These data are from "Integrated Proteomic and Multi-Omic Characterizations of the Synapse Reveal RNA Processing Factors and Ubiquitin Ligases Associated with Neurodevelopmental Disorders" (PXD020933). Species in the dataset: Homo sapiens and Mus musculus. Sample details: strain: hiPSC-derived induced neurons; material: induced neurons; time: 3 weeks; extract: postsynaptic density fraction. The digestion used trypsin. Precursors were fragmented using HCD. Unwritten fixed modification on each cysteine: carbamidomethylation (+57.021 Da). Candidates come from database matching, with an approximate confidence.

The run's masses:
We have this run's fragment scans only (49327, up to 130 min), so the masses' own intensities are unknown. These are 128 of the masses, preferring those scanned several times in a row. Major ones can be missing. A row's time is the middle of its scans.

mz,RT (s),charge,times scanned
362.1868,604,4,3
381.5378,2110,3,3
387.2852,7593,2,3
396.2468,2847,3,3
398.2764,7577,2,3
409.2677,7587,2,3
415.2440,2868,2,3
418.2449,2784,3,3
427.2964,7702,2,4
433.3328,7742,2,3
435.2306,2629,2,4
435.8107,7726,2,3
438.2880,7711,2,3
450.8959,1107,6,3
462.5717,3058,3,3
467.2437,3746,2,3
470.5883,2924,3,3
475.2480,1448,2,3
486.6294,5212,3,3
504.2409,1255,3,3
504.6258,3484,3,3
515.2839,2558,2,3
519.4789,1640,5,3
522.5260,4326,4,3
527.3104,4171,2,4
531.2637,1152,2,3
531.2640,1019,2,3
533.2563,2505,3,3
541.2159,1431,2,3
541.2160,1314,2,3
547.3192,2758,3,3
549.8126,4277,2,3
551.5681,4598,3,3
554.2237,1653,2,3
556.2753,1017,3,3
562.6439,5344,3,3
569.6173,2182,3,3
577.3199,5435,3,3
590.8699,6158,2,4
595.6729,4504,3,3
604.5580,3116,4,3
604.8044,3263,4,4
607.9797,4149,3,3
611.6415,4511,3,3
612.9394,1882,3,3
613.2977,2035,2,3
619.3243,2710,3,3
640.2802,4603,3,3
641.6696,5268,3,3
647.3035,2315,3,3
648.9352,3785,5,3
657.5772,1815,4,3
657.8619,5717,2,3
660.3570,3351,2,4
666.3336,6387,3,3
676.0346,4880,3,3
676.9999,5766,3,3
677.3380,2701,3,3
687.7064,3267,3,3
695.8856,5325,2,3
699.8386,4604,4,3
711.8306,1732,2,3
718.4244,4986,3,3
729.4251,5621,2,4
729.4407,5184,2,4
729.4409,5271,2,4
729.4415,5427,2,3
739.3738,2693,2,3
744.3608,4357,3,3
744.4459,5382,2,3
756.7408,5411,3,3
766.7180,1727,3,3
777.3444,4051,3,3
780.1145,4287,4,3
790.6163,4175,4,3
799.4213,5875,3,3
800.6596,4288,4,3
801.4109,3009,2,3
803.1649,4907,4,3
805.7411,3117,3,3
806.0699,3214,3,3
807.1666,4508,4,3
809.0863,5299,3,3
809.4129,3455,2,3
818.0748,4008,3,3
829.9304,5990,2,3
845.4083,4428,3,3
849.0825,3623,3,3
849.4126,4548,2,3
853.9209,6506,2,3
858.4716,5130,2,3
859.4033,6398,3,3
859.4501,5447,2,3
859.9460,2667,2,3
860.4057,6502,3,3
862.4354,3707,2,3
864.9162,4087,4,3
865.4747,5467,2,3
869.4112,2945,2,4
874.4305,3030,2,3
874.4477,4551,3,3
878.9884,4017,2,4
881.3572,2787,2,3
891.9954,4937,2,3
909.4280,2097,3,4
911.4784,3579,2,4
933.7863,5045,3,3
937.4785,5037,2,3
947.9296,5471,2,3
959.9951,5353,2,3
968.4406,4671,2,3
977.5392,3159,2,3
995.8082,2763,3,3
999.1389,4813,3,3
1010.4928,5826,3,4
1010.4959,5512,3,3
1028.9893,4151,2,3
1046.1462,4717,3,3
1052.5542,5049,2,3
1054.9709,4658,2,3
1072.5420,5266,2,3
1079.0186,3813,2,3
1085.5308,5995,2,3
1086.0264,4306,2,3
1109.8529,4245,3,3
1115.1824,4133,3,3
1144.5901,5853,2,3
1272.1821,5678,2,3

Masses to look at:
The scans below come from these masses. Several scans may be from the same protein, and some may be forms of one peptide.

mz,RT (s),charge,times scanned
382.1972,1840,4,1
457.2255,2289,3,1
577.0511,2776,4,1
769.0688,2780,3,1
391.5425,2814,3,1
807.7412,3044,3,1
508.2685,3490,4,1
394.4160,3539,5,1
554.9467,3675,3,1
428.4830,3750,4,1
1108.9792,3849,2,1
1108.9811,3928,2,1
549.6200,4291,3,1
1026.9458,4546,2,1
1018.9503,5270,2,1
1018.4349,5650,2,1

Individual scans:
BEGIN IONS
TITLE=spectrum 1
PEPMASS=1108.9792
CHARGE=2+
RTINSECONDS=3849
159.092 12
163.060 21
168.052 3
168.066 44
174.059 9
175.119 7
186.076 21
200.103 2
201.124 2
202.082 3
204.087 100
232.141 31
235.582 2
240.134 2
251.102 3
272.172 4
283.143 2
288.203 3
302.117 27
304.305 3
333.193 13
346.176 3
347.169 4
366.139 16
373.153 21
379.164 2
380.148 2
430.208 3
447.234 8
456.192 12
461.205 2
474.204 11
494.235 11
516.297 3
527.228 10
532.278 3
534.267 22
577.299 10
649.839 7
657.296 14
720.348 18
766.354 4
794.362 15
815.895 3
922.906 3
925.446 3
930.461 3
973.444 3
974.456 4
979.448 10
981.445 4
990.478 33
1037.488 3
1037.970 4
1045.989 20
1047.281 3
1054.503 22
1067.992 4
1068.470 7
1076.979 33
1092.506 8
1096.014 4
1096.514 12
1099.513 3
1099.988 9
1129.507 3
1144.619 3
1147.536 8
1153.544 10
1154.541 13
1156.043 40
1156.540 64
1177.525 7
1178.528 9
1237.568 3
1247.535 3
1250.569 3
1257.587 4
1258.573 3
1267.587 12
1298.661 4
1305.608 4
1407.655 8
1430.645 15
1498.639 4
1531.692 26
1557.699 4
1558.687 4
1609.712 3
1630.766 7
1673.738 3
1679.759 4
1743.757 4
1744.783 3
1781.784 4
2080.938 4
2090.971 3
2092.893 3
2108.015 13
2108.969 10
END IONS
Assignments:
y2+: 333.193
y3+: 447.234
y4+: 534.267
y5+: 720.348
y7+: 979.448
y12+: 1557.699
y14+: 1743.757
y15++: 922.906
b1+: 174.059
b2+: 302.117
b3+: 373.153
b4+: 474.204
y3-NH3+: 430.208
y10-CH4SO+: 1305.608
y14-CH4SO+: 1679.759
b4-H2O+: 456.192
b5-H2O+: 527.228
precursor-CH4SO++: 1076.979
precursor-H2O++: 1099.988
immonium W: 159.092
Likeliest peptide: [Acetyl]-MQATADSTKM[Oxidation]DCVWSNWK (very high)

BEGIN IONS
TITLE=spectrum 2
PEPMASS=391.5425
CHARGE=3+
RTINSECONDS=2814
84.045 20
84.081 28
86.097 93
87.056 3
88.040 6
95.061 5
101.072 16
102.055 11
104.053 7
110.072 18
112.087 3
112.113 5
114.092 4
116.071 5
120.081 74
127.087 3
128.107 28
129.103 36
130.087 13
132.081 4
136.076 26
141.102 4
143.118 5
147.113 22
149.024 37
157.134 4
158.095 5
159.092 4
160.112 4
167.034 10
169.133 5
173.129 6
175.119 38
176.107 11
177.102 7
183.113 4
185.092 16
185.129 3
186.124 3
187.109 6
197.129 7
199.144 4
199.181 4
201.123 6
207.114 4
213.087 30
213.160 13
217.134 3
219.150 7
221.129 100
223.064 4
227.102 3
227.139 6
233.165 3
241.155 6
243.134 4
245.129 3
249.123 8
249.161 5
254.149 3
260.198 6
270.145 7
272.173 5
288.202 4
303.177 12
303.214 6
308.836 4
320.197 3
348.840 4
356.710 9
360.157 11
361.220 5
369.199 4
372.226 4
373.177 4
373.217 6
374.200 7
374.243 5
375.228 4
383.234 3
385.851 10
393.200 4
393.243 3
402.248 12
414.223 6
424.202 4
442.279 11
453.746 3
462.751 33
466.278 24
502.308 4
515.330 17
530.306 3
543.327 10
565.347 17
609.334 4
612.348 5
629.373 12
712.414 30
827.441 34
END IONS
Assignments:
y1+: 175.119
y2+: 303.214
y3+: 466.278
y4+: 565.347
y5+: 712.414
y5++: 356.710
y6+: 827.441
y6++: 414.223
y7++: 462.751
y7+++: 308.836
b2+: 249.123
y1-NH3+: 158.095
y7-H2O++: 453.746
a2+: 221.129
int FPD: 360.157
immonium K-NH3: 84.081
immonium D: 88.040
immonium R-NH3: 112.087
immonium F: 120.081
immonium Y: 136.076
Likeliest peptide: TFPDFVYKR (very high)

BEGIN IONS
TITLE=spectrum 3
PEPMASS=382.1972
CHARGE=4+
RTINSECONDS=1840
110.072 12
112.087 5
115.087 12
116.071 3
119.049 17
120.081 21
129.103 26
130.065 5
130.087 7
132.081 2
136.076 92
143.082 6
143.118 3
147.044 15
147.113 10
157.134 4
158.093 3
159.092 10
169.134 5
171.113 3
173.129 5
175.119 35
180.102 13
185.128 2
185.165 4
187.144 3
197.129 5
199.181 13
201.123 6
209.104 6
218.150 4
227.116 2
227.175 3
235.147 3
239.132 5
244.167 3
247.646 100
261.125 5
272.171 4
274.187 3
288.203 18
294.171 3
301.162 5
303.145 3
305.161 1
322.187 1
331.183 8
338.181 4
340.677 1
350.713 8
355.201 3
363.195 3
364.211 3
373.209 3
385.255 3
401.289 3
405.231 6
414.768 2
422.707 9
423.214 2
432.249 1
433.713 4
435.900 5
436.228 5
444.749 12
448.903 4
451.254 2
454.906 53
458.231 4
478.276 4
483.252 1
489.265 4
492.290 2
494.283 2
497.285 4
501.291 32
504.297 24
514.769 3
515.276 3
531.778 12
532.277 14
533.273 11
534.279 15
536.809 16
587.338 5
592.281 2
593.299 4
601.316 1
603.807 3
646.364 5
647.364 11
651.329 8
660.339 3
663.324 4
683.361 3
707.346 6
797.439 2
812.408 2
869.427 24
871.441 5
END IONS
Assignments:
y1+: 175.119
y3+: 494.283
y3++: 247.646
y4++: 305.161
y5++: 340.677
y6++: 433.713
y7++: 483.252
y8++: 531.778
y10+++: 435.900
y11+++: 454.906
y1-NH3+: 158.093
y3-NH3++: 239.132
y4-NH3+: 592.281
y5-NH3+: 663.324
y9-NH3++: 601.316
int GSR: 301.162
immonium R-NH3: 112.087
immonium Y: 136.076
immonium W: 159.092
y8++ iso1: 532.277
Likeliest peptide: YGSRPVWADYRR (very high)

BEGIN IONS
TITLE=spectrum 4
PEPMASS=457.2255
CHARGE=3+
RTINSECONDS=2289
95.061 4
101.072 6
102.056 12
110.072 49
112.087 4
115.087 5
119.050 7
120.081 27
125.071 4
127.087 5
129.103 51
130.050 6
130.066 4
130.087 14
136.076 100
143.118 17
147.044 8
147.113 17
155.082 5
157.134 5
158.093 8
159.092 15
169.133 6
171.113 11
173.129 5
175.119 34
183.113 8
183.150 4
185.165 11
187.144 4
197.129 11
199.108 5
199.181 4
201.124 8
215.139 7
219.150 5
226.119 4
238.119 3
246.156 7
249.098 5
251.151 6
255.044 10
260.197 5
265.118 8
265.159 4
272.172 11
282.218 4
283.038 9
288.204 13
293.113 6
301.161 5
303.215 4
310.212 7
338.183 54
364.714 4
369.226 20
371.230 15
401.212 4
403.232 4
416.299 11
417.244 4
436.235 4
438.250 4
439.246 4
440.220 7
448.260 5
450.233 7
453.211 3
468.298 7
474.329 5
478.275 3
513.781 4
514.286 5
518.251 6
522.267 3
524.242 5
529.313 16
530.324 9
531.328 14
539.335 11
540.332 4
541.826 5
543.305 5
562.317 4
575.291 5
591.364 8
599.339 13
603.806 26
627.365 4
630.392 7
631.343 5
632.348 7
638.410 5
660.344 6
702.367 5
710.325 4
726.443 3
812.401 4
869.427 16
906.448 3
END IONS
Assignments:
y1+: 175.119
y2+: 338.183
y3+: 453.211
y4+: 524.242
y5+: 710.325
y7+: 906.448
y9++: 575.291
y10++: 603.806
b6+: 660.344
y1-NH3+: 158.093
b8-H2O++: 450.233
a6+: 632.348
int GSR: 301.161
immonium R-NH3: 112.087
immonium Y: 136.076
immonium W: 159.092
Likeliest peptide: YGSRPVWADYR (very high)

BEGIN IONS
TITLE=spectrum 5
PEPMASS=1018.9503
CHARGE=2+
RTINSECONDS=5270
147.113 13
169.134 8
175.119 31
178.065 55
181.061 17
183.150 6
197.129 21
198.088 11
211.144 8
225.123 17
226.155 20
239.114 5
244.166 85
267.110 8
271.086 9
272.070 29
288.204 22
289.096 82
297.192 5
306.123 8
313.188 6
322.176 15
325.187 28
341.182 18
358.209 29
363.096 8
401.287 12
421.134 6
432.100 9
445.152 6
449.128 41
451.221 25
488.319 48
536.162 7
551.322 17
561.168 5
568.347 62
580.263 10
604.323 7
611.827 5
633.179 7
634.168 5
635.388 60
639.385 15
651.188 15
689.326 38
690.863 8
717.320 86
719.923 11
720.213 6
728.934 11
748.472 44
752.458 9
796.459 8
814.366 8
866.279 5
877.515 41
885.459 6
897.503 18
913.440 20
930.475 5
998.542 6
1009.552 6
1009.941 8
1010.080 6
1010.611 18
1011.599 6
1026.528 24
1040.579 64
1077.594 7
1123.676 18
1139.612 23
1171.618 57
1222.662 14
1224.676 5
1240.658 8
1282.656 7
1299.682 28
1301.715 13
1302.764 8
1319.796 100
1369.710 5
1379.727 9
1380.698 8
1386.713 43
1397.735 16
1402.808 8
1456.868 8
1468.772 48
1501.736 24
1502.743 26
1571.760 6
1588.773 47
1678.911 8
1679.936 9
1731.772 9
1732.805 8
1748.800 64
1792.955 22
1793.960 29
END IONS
Assignments:
y1+: 175.119
y2+: 288.204
y3+: 401.287
y4+: 488.319
y5+: 635.388
y6+: 748.472
y7+: 877.515
y8+: 1040.579
y9+: 1171.618
y10+: 1299.682
y11+: 1386.713
y12+: 1501.736
y13+: 1588.773
y14+: 1748.800
b2+: 289.096
b3+: 449.128
b4+: 536.162
b5+: 651.188
b7+: 866.279
y10-NH3+: 1282.656
y14-NH3+: 1731.772
b2-H2O+: 271.086
b2-NH3+: 272.070
b3-NH3+: 432.100
b5-H2O+: 633.179
b6-H2O+: 720.213
a3+: 421.134
precursor-H2O++: 1009.941
int CSD: 363.096
y12+ iso1: 1502.743
Likeliest peptide: CQCSDSQMYEIFSIIR (very high)

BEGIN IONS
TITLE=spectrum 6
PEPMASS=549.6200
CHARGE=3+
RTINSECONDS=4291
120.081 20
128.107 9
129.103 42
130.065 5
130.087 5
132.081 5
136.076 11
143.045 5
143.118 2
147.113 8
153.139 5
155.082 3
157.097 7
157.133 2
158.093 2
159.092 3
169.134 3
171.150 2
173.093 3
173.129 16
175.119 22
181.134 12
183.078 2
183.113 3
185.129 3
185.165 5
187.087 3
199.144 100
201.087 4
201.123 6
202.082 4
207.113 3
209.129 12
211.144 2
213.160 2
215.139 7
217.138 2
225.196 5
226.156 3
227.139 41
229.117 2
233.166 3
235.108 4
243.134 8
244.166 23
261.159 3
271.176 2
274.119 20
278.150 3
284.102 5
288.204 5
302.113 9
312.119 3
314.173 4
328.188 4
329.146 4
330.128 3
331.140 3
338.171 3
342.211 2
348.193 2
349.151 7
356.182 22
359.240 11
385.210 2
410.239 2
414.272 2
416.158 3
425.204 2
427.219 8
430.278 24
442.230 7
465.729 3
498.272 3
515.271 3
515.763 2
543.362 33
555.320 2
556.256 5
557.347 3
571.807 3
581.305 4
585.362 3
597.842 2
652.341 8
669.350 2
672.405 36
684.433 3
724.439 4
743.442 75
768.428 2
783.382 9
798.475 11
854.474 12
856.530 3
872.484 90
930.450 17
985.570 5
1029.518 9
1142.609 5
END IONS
Assignments:
y1+: 175.119
y4+: 581.305
y5+: 652.341
y6+: 783.382
y7+: 930.450
y7++: 465.729
y8+: 1029.518
y8++: 515.271
y9+: 1142.609
y9++: 571.807
b2+: 157.097
y1-NH3+: 158.093
a2+: 129.103
immonium F: 120.081
immonium Y: 136.076
Likeliest peptide: GVNSFLVFMAYKDR (very high)

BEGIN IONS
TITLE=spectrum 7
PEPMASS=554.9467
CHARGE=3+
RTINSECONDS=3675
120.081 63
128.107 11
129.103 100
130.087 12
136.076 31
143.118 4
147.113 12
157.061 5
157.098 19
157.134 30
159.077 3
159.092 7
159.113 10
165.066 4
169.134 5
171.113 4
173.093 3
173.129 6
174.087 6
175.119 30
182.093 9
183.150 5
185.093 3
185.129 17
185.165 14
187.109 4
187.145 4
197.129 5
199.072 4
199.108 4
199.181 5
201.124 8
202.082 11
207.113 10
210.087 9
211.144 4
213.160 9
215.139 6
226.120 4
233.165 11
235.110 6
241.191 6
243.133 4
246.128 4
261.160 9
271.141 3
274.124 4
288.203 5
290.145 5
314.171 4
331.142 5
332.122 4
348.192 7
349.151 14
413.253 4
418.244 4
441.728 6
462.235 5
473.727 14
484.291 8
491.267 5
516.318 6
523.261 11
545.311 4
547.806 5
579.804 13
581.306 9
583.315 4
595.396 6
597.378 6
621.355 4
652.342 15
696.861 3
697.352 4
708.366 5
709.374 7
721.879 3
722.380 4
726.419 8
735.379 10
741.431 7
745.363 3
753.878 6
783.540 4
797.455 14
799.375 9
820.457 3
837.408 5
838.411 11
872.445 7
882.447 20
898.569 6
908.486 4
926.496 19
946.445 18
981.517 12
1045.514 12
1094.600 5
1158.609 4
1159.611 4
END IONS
Relative to scan 6, this peptide measures about 15.98 Da heavier. Recurring here: that scan's b2+, y1+, y4+ and y5+. Moved by the same mass, divided by the ion's charge: scan 6's y6+ to 799.375, y7+ to 946.445, y7++ to 473.727, y8+ to 1045.514, y8++ to 523.261.
Assignments:
y1+: 175.119
y2+: 290.145
y3+: 418.244
y4+: 581.306
y5+: 652.342
y6+: 799.375
y7+: 946.445
y7++: 473.727
y8+: 1045.514
y8++: 523.261
y9+: 1158.609
y9++: 579.804
y11++: 696.861
y12++: 753.878
b2+: 157.098
b3+: 271.141
y6-CH4SO+: 735.379
y7-CH4SO+: 882.447
y7-CH4SO++: 441.728
y8-CH4SO+: 981.517
y9-CH4SO+: 1094.600
y9-CH4SO++: 547.806
y12-CH4SO++: 721.879
y12-NH3++: 745.363
a2+: 129.103
int NSF-H2O: 331.142
int SFL: 348.192
int NSF: 349.151
int NSFL: 462.235
immonium F: 120.081
immonium Y: 136.076
y12-CH4SO++ iso1: 722.380
y9+ iso1: 1159.611
Likeliest peptide: GVNSFLVFM[Oxidation]AYKDR (high)

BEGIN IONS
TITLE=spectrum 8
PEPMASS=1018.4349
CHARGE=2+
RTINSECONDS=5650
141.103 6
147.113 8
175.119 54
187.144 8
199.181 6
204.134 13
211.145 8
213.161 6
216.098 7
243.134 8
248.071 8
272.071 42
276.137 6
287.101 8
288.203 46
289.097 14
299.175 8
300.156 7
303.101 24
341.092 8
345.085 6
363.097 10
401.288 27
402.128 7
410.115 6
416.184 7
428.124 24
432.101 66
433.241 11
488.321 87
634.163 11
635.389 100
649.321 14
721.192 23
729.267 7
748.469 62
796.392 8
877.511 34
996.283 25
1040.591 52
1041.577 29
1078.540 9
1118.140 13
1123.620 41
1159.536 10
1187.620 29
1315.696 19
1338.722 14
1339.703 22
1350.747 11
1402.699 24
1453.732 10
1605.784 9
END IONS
Compared with scan 5, the neutral mass is about 1.03 Da lighter. Shared peaks include scan 5's y1+, y2+, y3+, y4+, y5+, y6+, y7+ and y8+.
Assignments:
y1+: 175.119
y2+: 288.203
y3+: 401.288
y4+: 488.321
y5+: 635.389
y6+: 748.469
y7+: 877.511
y8+: 1040.591
y9+: 1187.620
y10+: 1315.696
y11+: 1402.699
b2+: 272.071
b3+: 432.101
b5+: 634.163
b6+: 721.192
b8+: 996.283
y9-CH4SO+: 1123.620
y10-H2O++: 649.321
y12-CH4SO+: 1453.732
int SQ: 216.098
int EI: 243.134
int CS: 248.071
int CSD-H2O: 345.085
int CSD: 363.097
Likeliest peptide: CQ[Ammonia-loss]CSDSQM[Oxidation]YEIFSIIR (moderate)

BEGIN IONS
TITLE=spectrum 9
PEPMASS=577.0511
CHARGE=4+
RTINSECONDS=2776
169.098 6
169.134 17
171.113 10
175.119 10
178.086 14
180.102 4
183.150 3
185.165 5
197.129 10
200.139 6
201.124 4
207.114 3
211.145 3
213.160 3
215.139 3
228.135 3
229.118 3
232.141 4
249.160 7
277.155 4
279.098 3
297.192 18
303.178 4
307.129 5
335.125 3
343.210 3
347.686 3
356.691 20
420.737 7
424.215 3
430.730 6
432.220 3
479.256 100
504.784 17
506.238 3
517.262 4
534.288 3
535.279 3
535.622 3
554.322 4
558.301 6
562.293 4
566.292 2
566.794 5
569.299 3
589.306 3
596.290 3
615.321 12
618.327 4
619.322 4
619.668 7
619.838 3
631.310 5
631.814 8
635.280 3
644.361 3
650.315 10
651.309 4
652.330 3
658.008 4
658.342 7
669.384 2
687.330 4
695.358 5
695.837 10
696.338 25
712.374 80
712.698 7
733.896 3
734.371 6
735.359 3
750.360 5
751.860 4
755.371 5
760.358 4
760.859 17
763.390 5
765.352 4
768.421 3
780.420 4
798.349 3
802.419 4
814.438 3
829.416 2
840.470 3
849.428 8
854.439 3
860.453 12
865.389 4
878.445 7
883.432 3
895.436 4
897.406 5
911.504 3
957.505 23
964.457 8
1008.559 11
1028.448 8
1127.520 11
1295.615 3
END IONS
Assignments:
y1+: 175.119
y3+: 343.210
y6+: 558.301
y7+: 615.321
y8+: 712.374
y8++: 356.691
y9+: 840.470
y9++: 420.737
y10+: 911.504
y11+: 1008.559
y11++: 504.784
y12++: 554.322
y13++: 619.838
y15++: 733.896
y16++: 802.419
y16+++: 535.279
y19+++: 619.668
y20+++: 658.008
b2+: 171.113
b19+++: 631.310
y8-NH3+: 695.358
y8-H2O++: 347.686
int PAK: 297.192
y20+++ iso1: 658.342
Likeliest peptide: GLYDGPVHEVMVPAKPGSGAPAR (very high)

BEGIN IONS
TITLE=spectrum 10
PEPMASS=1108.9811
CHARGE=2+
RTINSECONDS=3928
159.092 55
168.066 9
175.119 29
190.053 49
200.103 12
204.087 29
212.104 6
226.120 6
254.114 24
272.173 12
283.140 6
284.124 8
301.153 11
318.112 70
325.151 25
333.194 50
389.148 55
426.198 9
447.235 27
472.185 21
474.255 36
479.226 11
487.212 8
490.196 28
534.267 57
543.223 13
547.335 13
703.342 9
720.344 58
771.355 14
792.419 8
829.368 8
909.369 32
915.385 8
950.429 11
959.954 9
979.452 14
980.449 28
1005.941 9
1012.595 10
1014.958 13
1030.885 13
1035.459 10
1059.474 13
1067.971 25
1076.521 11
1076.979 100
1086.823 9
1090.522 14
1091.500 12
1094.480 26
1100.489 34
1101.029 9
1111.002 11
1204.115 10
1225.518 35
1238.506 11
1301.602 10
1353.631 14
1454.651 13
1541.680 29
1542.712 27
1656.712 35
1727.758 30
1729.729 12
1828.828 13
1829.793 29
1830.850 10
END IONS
The same precursor as scan 1. A modification may sit on another residue here, which would move the fragments between the two sites. The peaks in common include that scan's y2+, y3+, y4+, y5+ and y7+.
Assignments:
y2+: 333.194
y3+: 447.235
y4+: 534.267
y5+: 720.344
y7+: 979.452
y8+: 1094.480
y9+: 1225.518
y10+: 1353.631
y11+: 1454.651
y12+: 1541.680
y12++: 771.355
y13+: 1656.712
y14+: 1727.758
y15+: 1828.828
y16++: 950.429
b1+: 190.053
b2+: 318.112
b3+: 389.148
b4+: 490.196
b11+: 1238.506
y17-NH3++: 1005.941
b2-CH4SO+: 254.114
b3-CH4SO+: 325.151
b4-CH4SO+: 426.198
b4-H2O+: 472.185
b5-H2O+: 543.223
b10-CH4SO+: 1059.474
precursor-CH4SO++: 1076.979
int QA: 200.103
int QAT-H2O: 283.140
int QAT: 301.153
immonium W: 159.092
Likeliest peptide: [Acetyl]-M[Oxidation]QATADSTKMDCVWSNWK (very high)

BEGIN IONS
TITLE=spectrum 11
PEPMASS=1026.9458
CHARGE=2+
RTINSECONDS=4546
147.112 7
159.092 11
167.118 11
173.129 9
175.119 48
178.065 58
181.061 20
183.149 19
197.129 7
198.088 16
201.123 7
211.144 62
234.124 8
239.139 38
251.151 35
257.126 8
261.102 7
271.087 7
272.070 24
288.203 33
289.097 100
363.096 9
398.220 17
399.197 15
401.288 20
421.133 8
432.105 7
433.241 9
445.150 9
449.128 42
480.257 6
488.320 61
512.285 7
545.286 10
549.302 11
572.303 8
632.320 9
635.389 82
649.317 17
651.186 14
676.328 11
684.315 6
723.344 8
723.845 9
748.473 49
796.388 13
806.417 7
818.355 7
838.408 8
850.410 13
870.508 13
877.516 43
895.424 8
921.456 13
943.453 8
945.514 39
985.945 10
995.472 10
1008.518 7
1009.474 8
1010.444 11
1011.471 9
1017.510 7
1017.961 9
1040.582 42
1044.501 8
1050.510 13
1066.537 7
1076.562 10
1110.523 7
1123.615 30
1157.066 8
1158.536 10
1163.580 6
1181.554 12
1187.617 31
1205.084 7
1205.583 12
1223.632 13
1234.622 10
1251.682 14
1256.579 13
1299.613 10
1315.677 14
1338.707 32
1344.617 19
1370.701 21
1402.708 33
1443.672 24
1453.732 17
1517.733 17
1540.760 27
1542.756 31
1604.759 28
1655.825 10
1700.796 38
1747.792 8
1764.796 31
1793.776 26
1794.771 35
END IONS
Relative to scan 5, the neutral mass is about 15.99 Da heavier. Shared peaks include scan 5's y1+, y2+, y3+, y4+, y5+, y6+, y7+ and y8+. Shifted by that mass: scan 5's y9+ to 1187.617, y10+ to 1315.677, y11+ to 1402.708, y12+ to 1517.733, y13+ to 1604.759.
Assignments:
y1+: 175.119
y2+: 288.203
y3+: 401.288
y4+: 488.320
y5+: 635.389
y6+: 748.473
y7+: 877.516
y8+: 1040.582
y9+: 1187.617
y10+: 1315.677
y11+: 1402.708
y12+: 1517.733
y13+: 1604.759
y14+: 1764.796
b2+: 289.097
b3+: 449.128
b5+: 651.186
y8-NH3++: 512.285
y9-CH4SO+: 1123.615
y10-CH4SO+: 1251.682
y11-CH4SO+: 1338.707
y12-CH4SO+: 1453.732
y13-CH4SO+: 1540.760
y14-CH4SO+: 1700.796
b2-H2O+: 271.087
b2-NH3+: 272.070
b3-NH3+: 432.105
a2+: 261.102
a3+: 421.133
int CSD: 363.096
Likeliest peptide: CQCSDSQM[Oxidation]YEIFSIIR (very high)
Likely interfering peptide: GAQAAIVVYDITNEESFAR, 2+, precursor 1027.52. Ions: b3+ 257.126, b5+ 399.197, y4+ 480.257, y11+ 1344.617, y12+ 1443.672, y13+ 1542.756, y14+ 1655.825

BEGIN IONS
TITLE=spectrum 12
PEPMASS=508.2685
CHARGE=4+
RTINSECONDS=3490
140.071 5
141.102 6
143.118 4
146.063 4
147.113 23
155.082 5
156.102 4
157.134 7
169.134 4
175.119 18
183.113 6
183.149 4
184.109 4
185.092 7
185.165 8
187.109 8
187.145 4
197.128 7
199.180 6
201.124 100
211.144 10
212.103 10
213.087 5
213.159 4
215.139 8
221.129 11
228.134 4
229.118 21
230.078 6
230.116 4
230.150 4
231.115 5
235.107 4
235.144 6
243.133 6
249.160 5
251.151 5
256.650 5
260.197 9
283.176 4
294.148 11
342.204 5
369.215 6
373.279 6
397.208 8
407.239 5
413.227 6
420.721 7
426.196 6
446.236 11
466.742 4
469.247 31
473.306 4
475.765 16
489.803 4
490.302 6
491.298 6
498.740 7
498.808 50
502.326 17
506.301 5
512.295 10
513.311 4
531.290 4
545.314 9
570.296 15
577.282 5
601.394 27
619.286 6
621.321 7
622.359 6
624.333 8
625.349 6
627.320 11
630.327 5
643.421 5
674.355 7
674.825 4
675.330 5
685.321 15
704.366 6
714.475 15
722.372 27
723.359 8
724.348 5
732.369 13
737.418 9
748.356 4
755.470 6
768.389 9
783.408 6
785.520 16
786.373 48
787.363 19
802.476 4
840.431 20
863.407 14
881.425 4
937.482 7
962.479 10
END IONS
Assignments:
y1+: 175.119
y3+: 413.227
y4+: 512.295
y4++: 256.650
y5+: 627.320
y7+: 783.408
y8+: 840.431
y8++: 420.721
y9+: 937.482
y9++: 469.247
b8+: 881.425
b12++: 624.333
b6-H2O+: 619.286
b7-H2O+: 732.369
b8-H2O+: 863.407
b9-H2O+: 962.479
Likeliest peptide: [Acetyl]-TIDAHGLMVLPGGVDVHTR (very low)

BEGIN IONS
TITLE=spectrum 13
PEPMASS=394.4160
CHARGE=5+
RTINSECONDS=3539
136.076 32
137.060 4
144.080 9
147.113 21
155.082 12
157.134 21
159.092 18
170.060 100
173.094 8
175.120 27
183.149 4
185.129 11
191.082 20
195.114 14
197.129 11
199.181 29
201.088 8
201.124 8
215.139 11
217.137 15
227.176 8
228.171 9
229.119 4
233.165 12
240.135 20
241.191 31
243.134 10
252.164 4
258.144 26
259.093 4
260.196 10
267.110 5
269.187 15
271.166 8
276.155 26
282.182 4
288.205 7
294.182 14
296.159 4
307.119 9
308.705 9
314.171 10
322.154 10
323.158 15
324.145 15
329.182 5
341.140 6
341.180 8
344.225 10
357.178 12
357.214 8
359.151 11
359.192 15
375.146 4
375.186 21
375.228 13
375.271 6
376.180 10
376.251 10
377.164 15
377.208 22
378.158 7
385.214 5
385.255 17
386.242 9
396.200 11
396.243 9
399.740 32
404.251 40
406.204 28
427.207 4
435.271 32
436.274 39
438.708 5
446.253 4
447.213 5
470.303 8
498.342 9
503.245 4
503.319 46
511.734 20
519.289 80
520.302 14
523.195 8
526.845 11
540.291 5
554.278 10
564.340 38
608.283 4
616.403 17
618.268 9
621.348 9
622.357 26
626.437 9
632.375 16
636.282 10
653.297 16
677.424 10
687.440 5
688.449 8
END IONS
Assignments:
y1+: 147.113
y2+: 276.155
y3+: 404.251
y4+: 503.319
y4++: 252.164
y5+: 616.403
y5++: 308.705
y6+: 687.440
y6++: 344.225
b2+: 324.145
y2-H2O+: 258.144
y3-H2O+: 386.242
y7-H2O++: 399.740
b7-NH3++: 447.213
b8-NH3++: 511.734
int LEA-H2O: 296.159
int LEA: 314.171
int VKE: 357.214
immonium W: 159.092
Likeliest peptide: WHESIKEELEALVKEK (very high)

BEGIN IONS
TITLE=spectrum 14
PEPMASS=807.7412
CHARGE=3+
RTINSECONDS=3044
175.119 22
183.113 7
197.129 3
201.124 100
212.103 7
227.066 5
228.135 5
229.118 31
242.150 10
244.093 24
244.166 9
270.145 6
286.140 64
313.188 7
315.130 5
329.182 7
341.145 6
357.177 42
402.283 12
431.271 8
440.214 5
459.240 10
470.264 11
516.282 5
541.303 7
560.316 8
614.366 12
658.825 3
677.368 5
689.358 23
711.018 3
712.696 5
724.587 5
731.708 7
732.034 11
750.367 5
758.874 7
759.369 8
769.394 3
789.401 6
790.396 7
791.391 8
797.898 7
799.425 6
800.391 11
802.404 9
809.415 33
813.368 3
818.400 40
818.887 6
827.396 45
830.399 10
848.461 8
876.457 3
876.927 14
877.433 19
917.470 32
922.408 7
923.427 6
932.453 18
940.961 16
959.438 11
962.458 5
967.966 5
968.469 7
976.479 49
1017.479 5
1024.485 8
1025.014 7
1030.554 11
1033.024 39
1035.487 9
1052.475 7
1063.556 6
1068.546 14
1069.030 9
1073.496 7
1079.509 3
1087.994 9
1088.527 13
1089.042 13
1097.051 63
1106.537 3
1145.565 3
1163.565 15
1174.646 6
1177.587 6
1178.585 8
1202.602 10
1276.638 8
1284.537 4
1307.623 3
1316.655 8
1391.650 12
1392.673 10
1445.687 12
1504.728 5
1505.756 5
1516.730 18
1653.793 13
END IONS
Assignments:
y1+: 175.119
y3+: 431.271
y4+: 560.316
y5+: 689.358
y6+: 818.400
y7+: 917.470
y7++: 459.240
y8+: 1030.554
y9+: 1145.565
y10+: 1202.602
y11+: 1316.655
y11++: 658.825
y12+: 1445.687
y13+: 1516.730
y13++: 758.874
y14+: 1653.793
y14++: 827.396
y15++: 876.927
y16++: 940.961
y17++: 976.479
y18++: 1033.024
y19++: 1068.546
y19+++: 712.696
y20++: 1097.051
y20+++: 731.708
y21+++: 769.394
b2+: 229.118
b3+: 286.140
b4+: 357.177
b5+: 470.264
b6+: 541.303
b13+: 1276.638
b14+: 1391.650
b15+: 1504.728
b16++: 802.404
y6-H2O+: 800.391
y14-NH3++: 818.887
y16-NH3++: 932.453
y17-NH3++: 967.966
b11-NH3+: 1088.527
a2+: 201.124
a4+: 329.182
int QV: 228.135
int LGA: 242.150
int EN: 244.093
int LAQ: 313.188
int AEN: 315.130
y15++ iso1: 877.433
y17-NH3++ iso1: 968.469
Likeliest peptide: DLGALAQVHAENGDIVEEEQKR (very high)

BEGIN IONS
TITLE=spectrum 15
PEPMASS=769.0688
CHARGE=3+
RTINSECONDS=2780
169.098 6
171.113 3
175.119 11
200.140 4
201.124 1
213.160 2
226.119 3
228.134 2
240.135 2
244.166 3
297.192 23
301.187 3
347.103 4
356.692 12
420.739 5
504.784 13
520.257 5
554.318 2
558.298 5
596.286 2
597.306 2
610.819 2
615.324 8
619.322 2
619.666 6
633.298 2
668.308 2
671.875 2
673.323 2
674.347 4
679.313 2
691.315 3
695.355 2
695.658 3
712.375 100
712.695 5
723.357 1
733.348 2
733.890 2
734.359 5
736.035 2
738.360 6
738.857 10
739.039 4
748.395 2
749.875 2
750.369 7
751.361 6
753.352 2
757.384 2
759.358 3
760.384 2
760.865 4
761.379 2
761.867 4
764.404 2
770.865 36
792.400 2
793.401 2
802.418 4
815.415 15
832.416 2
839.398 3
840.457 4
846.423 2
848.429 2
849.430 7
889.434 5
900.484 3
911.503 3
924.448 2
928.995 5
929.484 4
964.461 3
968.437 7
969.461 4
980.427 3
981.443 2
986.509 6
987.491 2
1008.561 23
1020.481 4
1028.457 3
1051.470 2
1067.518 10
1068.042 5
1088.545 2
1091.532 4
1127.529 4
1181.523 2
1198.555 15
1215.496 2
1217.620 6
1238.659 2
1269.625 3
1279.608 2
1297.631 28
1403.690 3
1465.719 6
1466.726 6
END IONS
Same neutral mass as scan 9, in a different charge state and at about the same time. Recurring here: scan 9's y8++, y9++, y10+, y11+, y11++, y12++, y15++ and y16++.
Assignments:
y1+: 175.119
y6+: 558.298
y7+: 615.324
y8+: 712.375
y8++: 356.692
y9++: 420.739
y10+: 911.503
y11+: 1008.561
y11++: 504.784
y12++: 554.318
y13+: 1238.659
y15++: 733.890
y16++: 802.418
y18++: 900.484
y19++: 928.995
y20++: 986.509
y21++: 1068.042
b2+: 171.113
b8+: 839.398
b9+: 968.437
b10+: 1067.518
b11+: 1198.555
b12+: 1297.631
b14+: 1465.719
y7-H2O+: 597.306
y8-NH3+: 695.355
b12-H2O+: 1279.608
a12+: 1269.625
int PA: 169.098
int AK: 200.140
int GAP: 226.119
int APA: 240.135
int PAK: 297.192
b14+ iso1: 1466.726
Likeliest peptide: GLYDGPVHEVMVPAKPGSGAPAR (very high)

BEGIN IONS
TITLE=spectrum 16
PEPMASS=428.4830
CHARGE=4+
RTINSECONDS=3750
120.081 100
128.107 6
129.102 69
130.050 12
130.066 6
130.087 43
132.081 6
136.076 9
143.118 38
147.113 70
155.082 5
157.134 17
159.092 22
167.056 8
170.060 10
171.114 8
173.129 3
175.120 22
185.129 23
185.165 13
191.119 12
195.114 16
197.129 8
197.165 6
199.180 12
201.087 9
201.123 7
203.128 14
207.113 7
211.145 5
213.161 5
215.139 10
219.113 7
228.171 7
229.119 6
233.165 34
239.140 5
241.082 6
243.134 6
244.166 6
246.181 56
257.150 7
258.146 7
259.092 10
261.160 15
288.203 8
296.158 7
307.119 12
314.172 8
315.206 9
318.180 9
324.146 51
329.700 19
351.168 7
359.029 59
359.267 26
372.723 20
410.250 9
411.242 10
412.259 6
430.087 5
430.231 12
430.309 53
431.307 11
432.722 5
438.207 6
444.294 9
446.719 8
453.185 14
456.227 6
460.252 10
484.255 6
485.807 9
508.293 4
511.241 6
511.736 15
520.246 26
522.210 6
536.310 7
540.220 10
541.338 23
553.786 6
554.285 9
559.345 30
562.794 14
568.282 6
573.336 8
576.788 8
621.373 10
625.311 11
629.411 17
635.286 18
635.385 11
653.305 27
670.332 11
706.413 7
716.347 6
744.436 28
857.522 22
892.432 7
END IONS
Against scan 13, this peptide measures about 257.14 Da lighter. Shared peaks include scan 13's b2+ and y1+. Shifted by that mass: scan 13's y4+ to 246.181 (y2+ here), y5+ to 359.267 (y3+ here).
Assignments:
y1+: 147.113
y2+: 246.181
y3+: 359.267
y5+: 559.345
b2+: 324.146
b3+: 453.185
b4+: 540.220
b5+: 653.305
b8++: 520.246
b9++: 576.788
y1-H2O+: 129.102
y1-NH3+: 130.087
y2-H2O+: 228.171
y5-H2O+: 541.338
b4-H2O+: 522.210
b7-H2O+: 892.432
b7-H2O++: 446.719
b8-H2O++: 511.241
b8-NH3++: 511.736
a5+: 625.311
int LEA-H2O: 296.158
int LEA: 314.172
immonium W: 159.092
Likeliest peptide: WHESIKEELEALVK (very high)

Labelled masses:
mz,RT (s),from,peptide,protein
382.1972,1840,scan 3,YGSRPVWADYRR,MRPS18B
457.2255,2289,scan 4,YGSRPVWADYR,MRPS18B
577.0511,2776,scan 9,GLYDGPVHEVMVPAKPGSGAPAR,DPYSL4
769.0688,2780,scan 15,GLYDGPVHEVMVPAKPGSGAPAR,DPYSL4
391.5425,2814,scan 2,TFPDFVYKR,DPYSL4
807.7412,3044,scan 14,DLGALAQVHAENGDIVEEEQKR,DPYSL4
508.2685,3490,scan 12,[Acetyl]-TIDAHGLMVLPGGVDVHTR (only a guess),"DPYSL4, if the peptide is right"
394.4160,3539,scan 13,WHESIKEELEALVKEK,DPYSL4
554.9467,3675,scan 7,GVNSFLVFM[Oxidation]AYKDR,DPYSL4
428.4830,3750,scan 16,WHESIKEELEALVK,DPYSL4
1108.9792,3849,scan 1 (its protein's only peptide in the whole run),[Acetyl]-MQATADSTKM[Oxidation]DCVWSNWK,RTN1 (or a close relative) (rests on one peptide)
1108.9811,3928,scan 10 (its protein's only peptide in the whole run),[Acetyl]-M[Oxidation]QATADSTKMDCVWSNWK,RTN1 (or a close relative) (rests on one peptide)
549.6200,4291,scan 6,GVNSFLVFMAYKDR,DPYSL4
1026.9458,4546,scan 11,CQCSDSQM[Oxidation]YEIFSIIR,DPYSL4
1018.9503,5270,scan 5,CQCSDSQMYEIFSIIR,DPYSL4
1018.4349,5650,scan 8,CQ[Ammonia-loss]CSDSQM[Oxidation]YEIFSIIR (uncertain),"DPYSL4, if the peptide is right"

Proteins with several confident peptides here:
- Scans 2, 5, 6, 7, 9, 11, 13, 14, 15 and 16: 7 peptides of Dihydropyrimidinase-related protein 4 (DPYSL4, O14531). These scans cover residues 144-211, 473-481 and 497-519 of its 572 residues. Scans 8 and 12 may belong here too.
- Scans 3 and 4: 2 peptides of Small ribosomal subunit protein mS40 (MRPS18B, Q9Y676). These scans cover residues 68-79 of its 258 residues.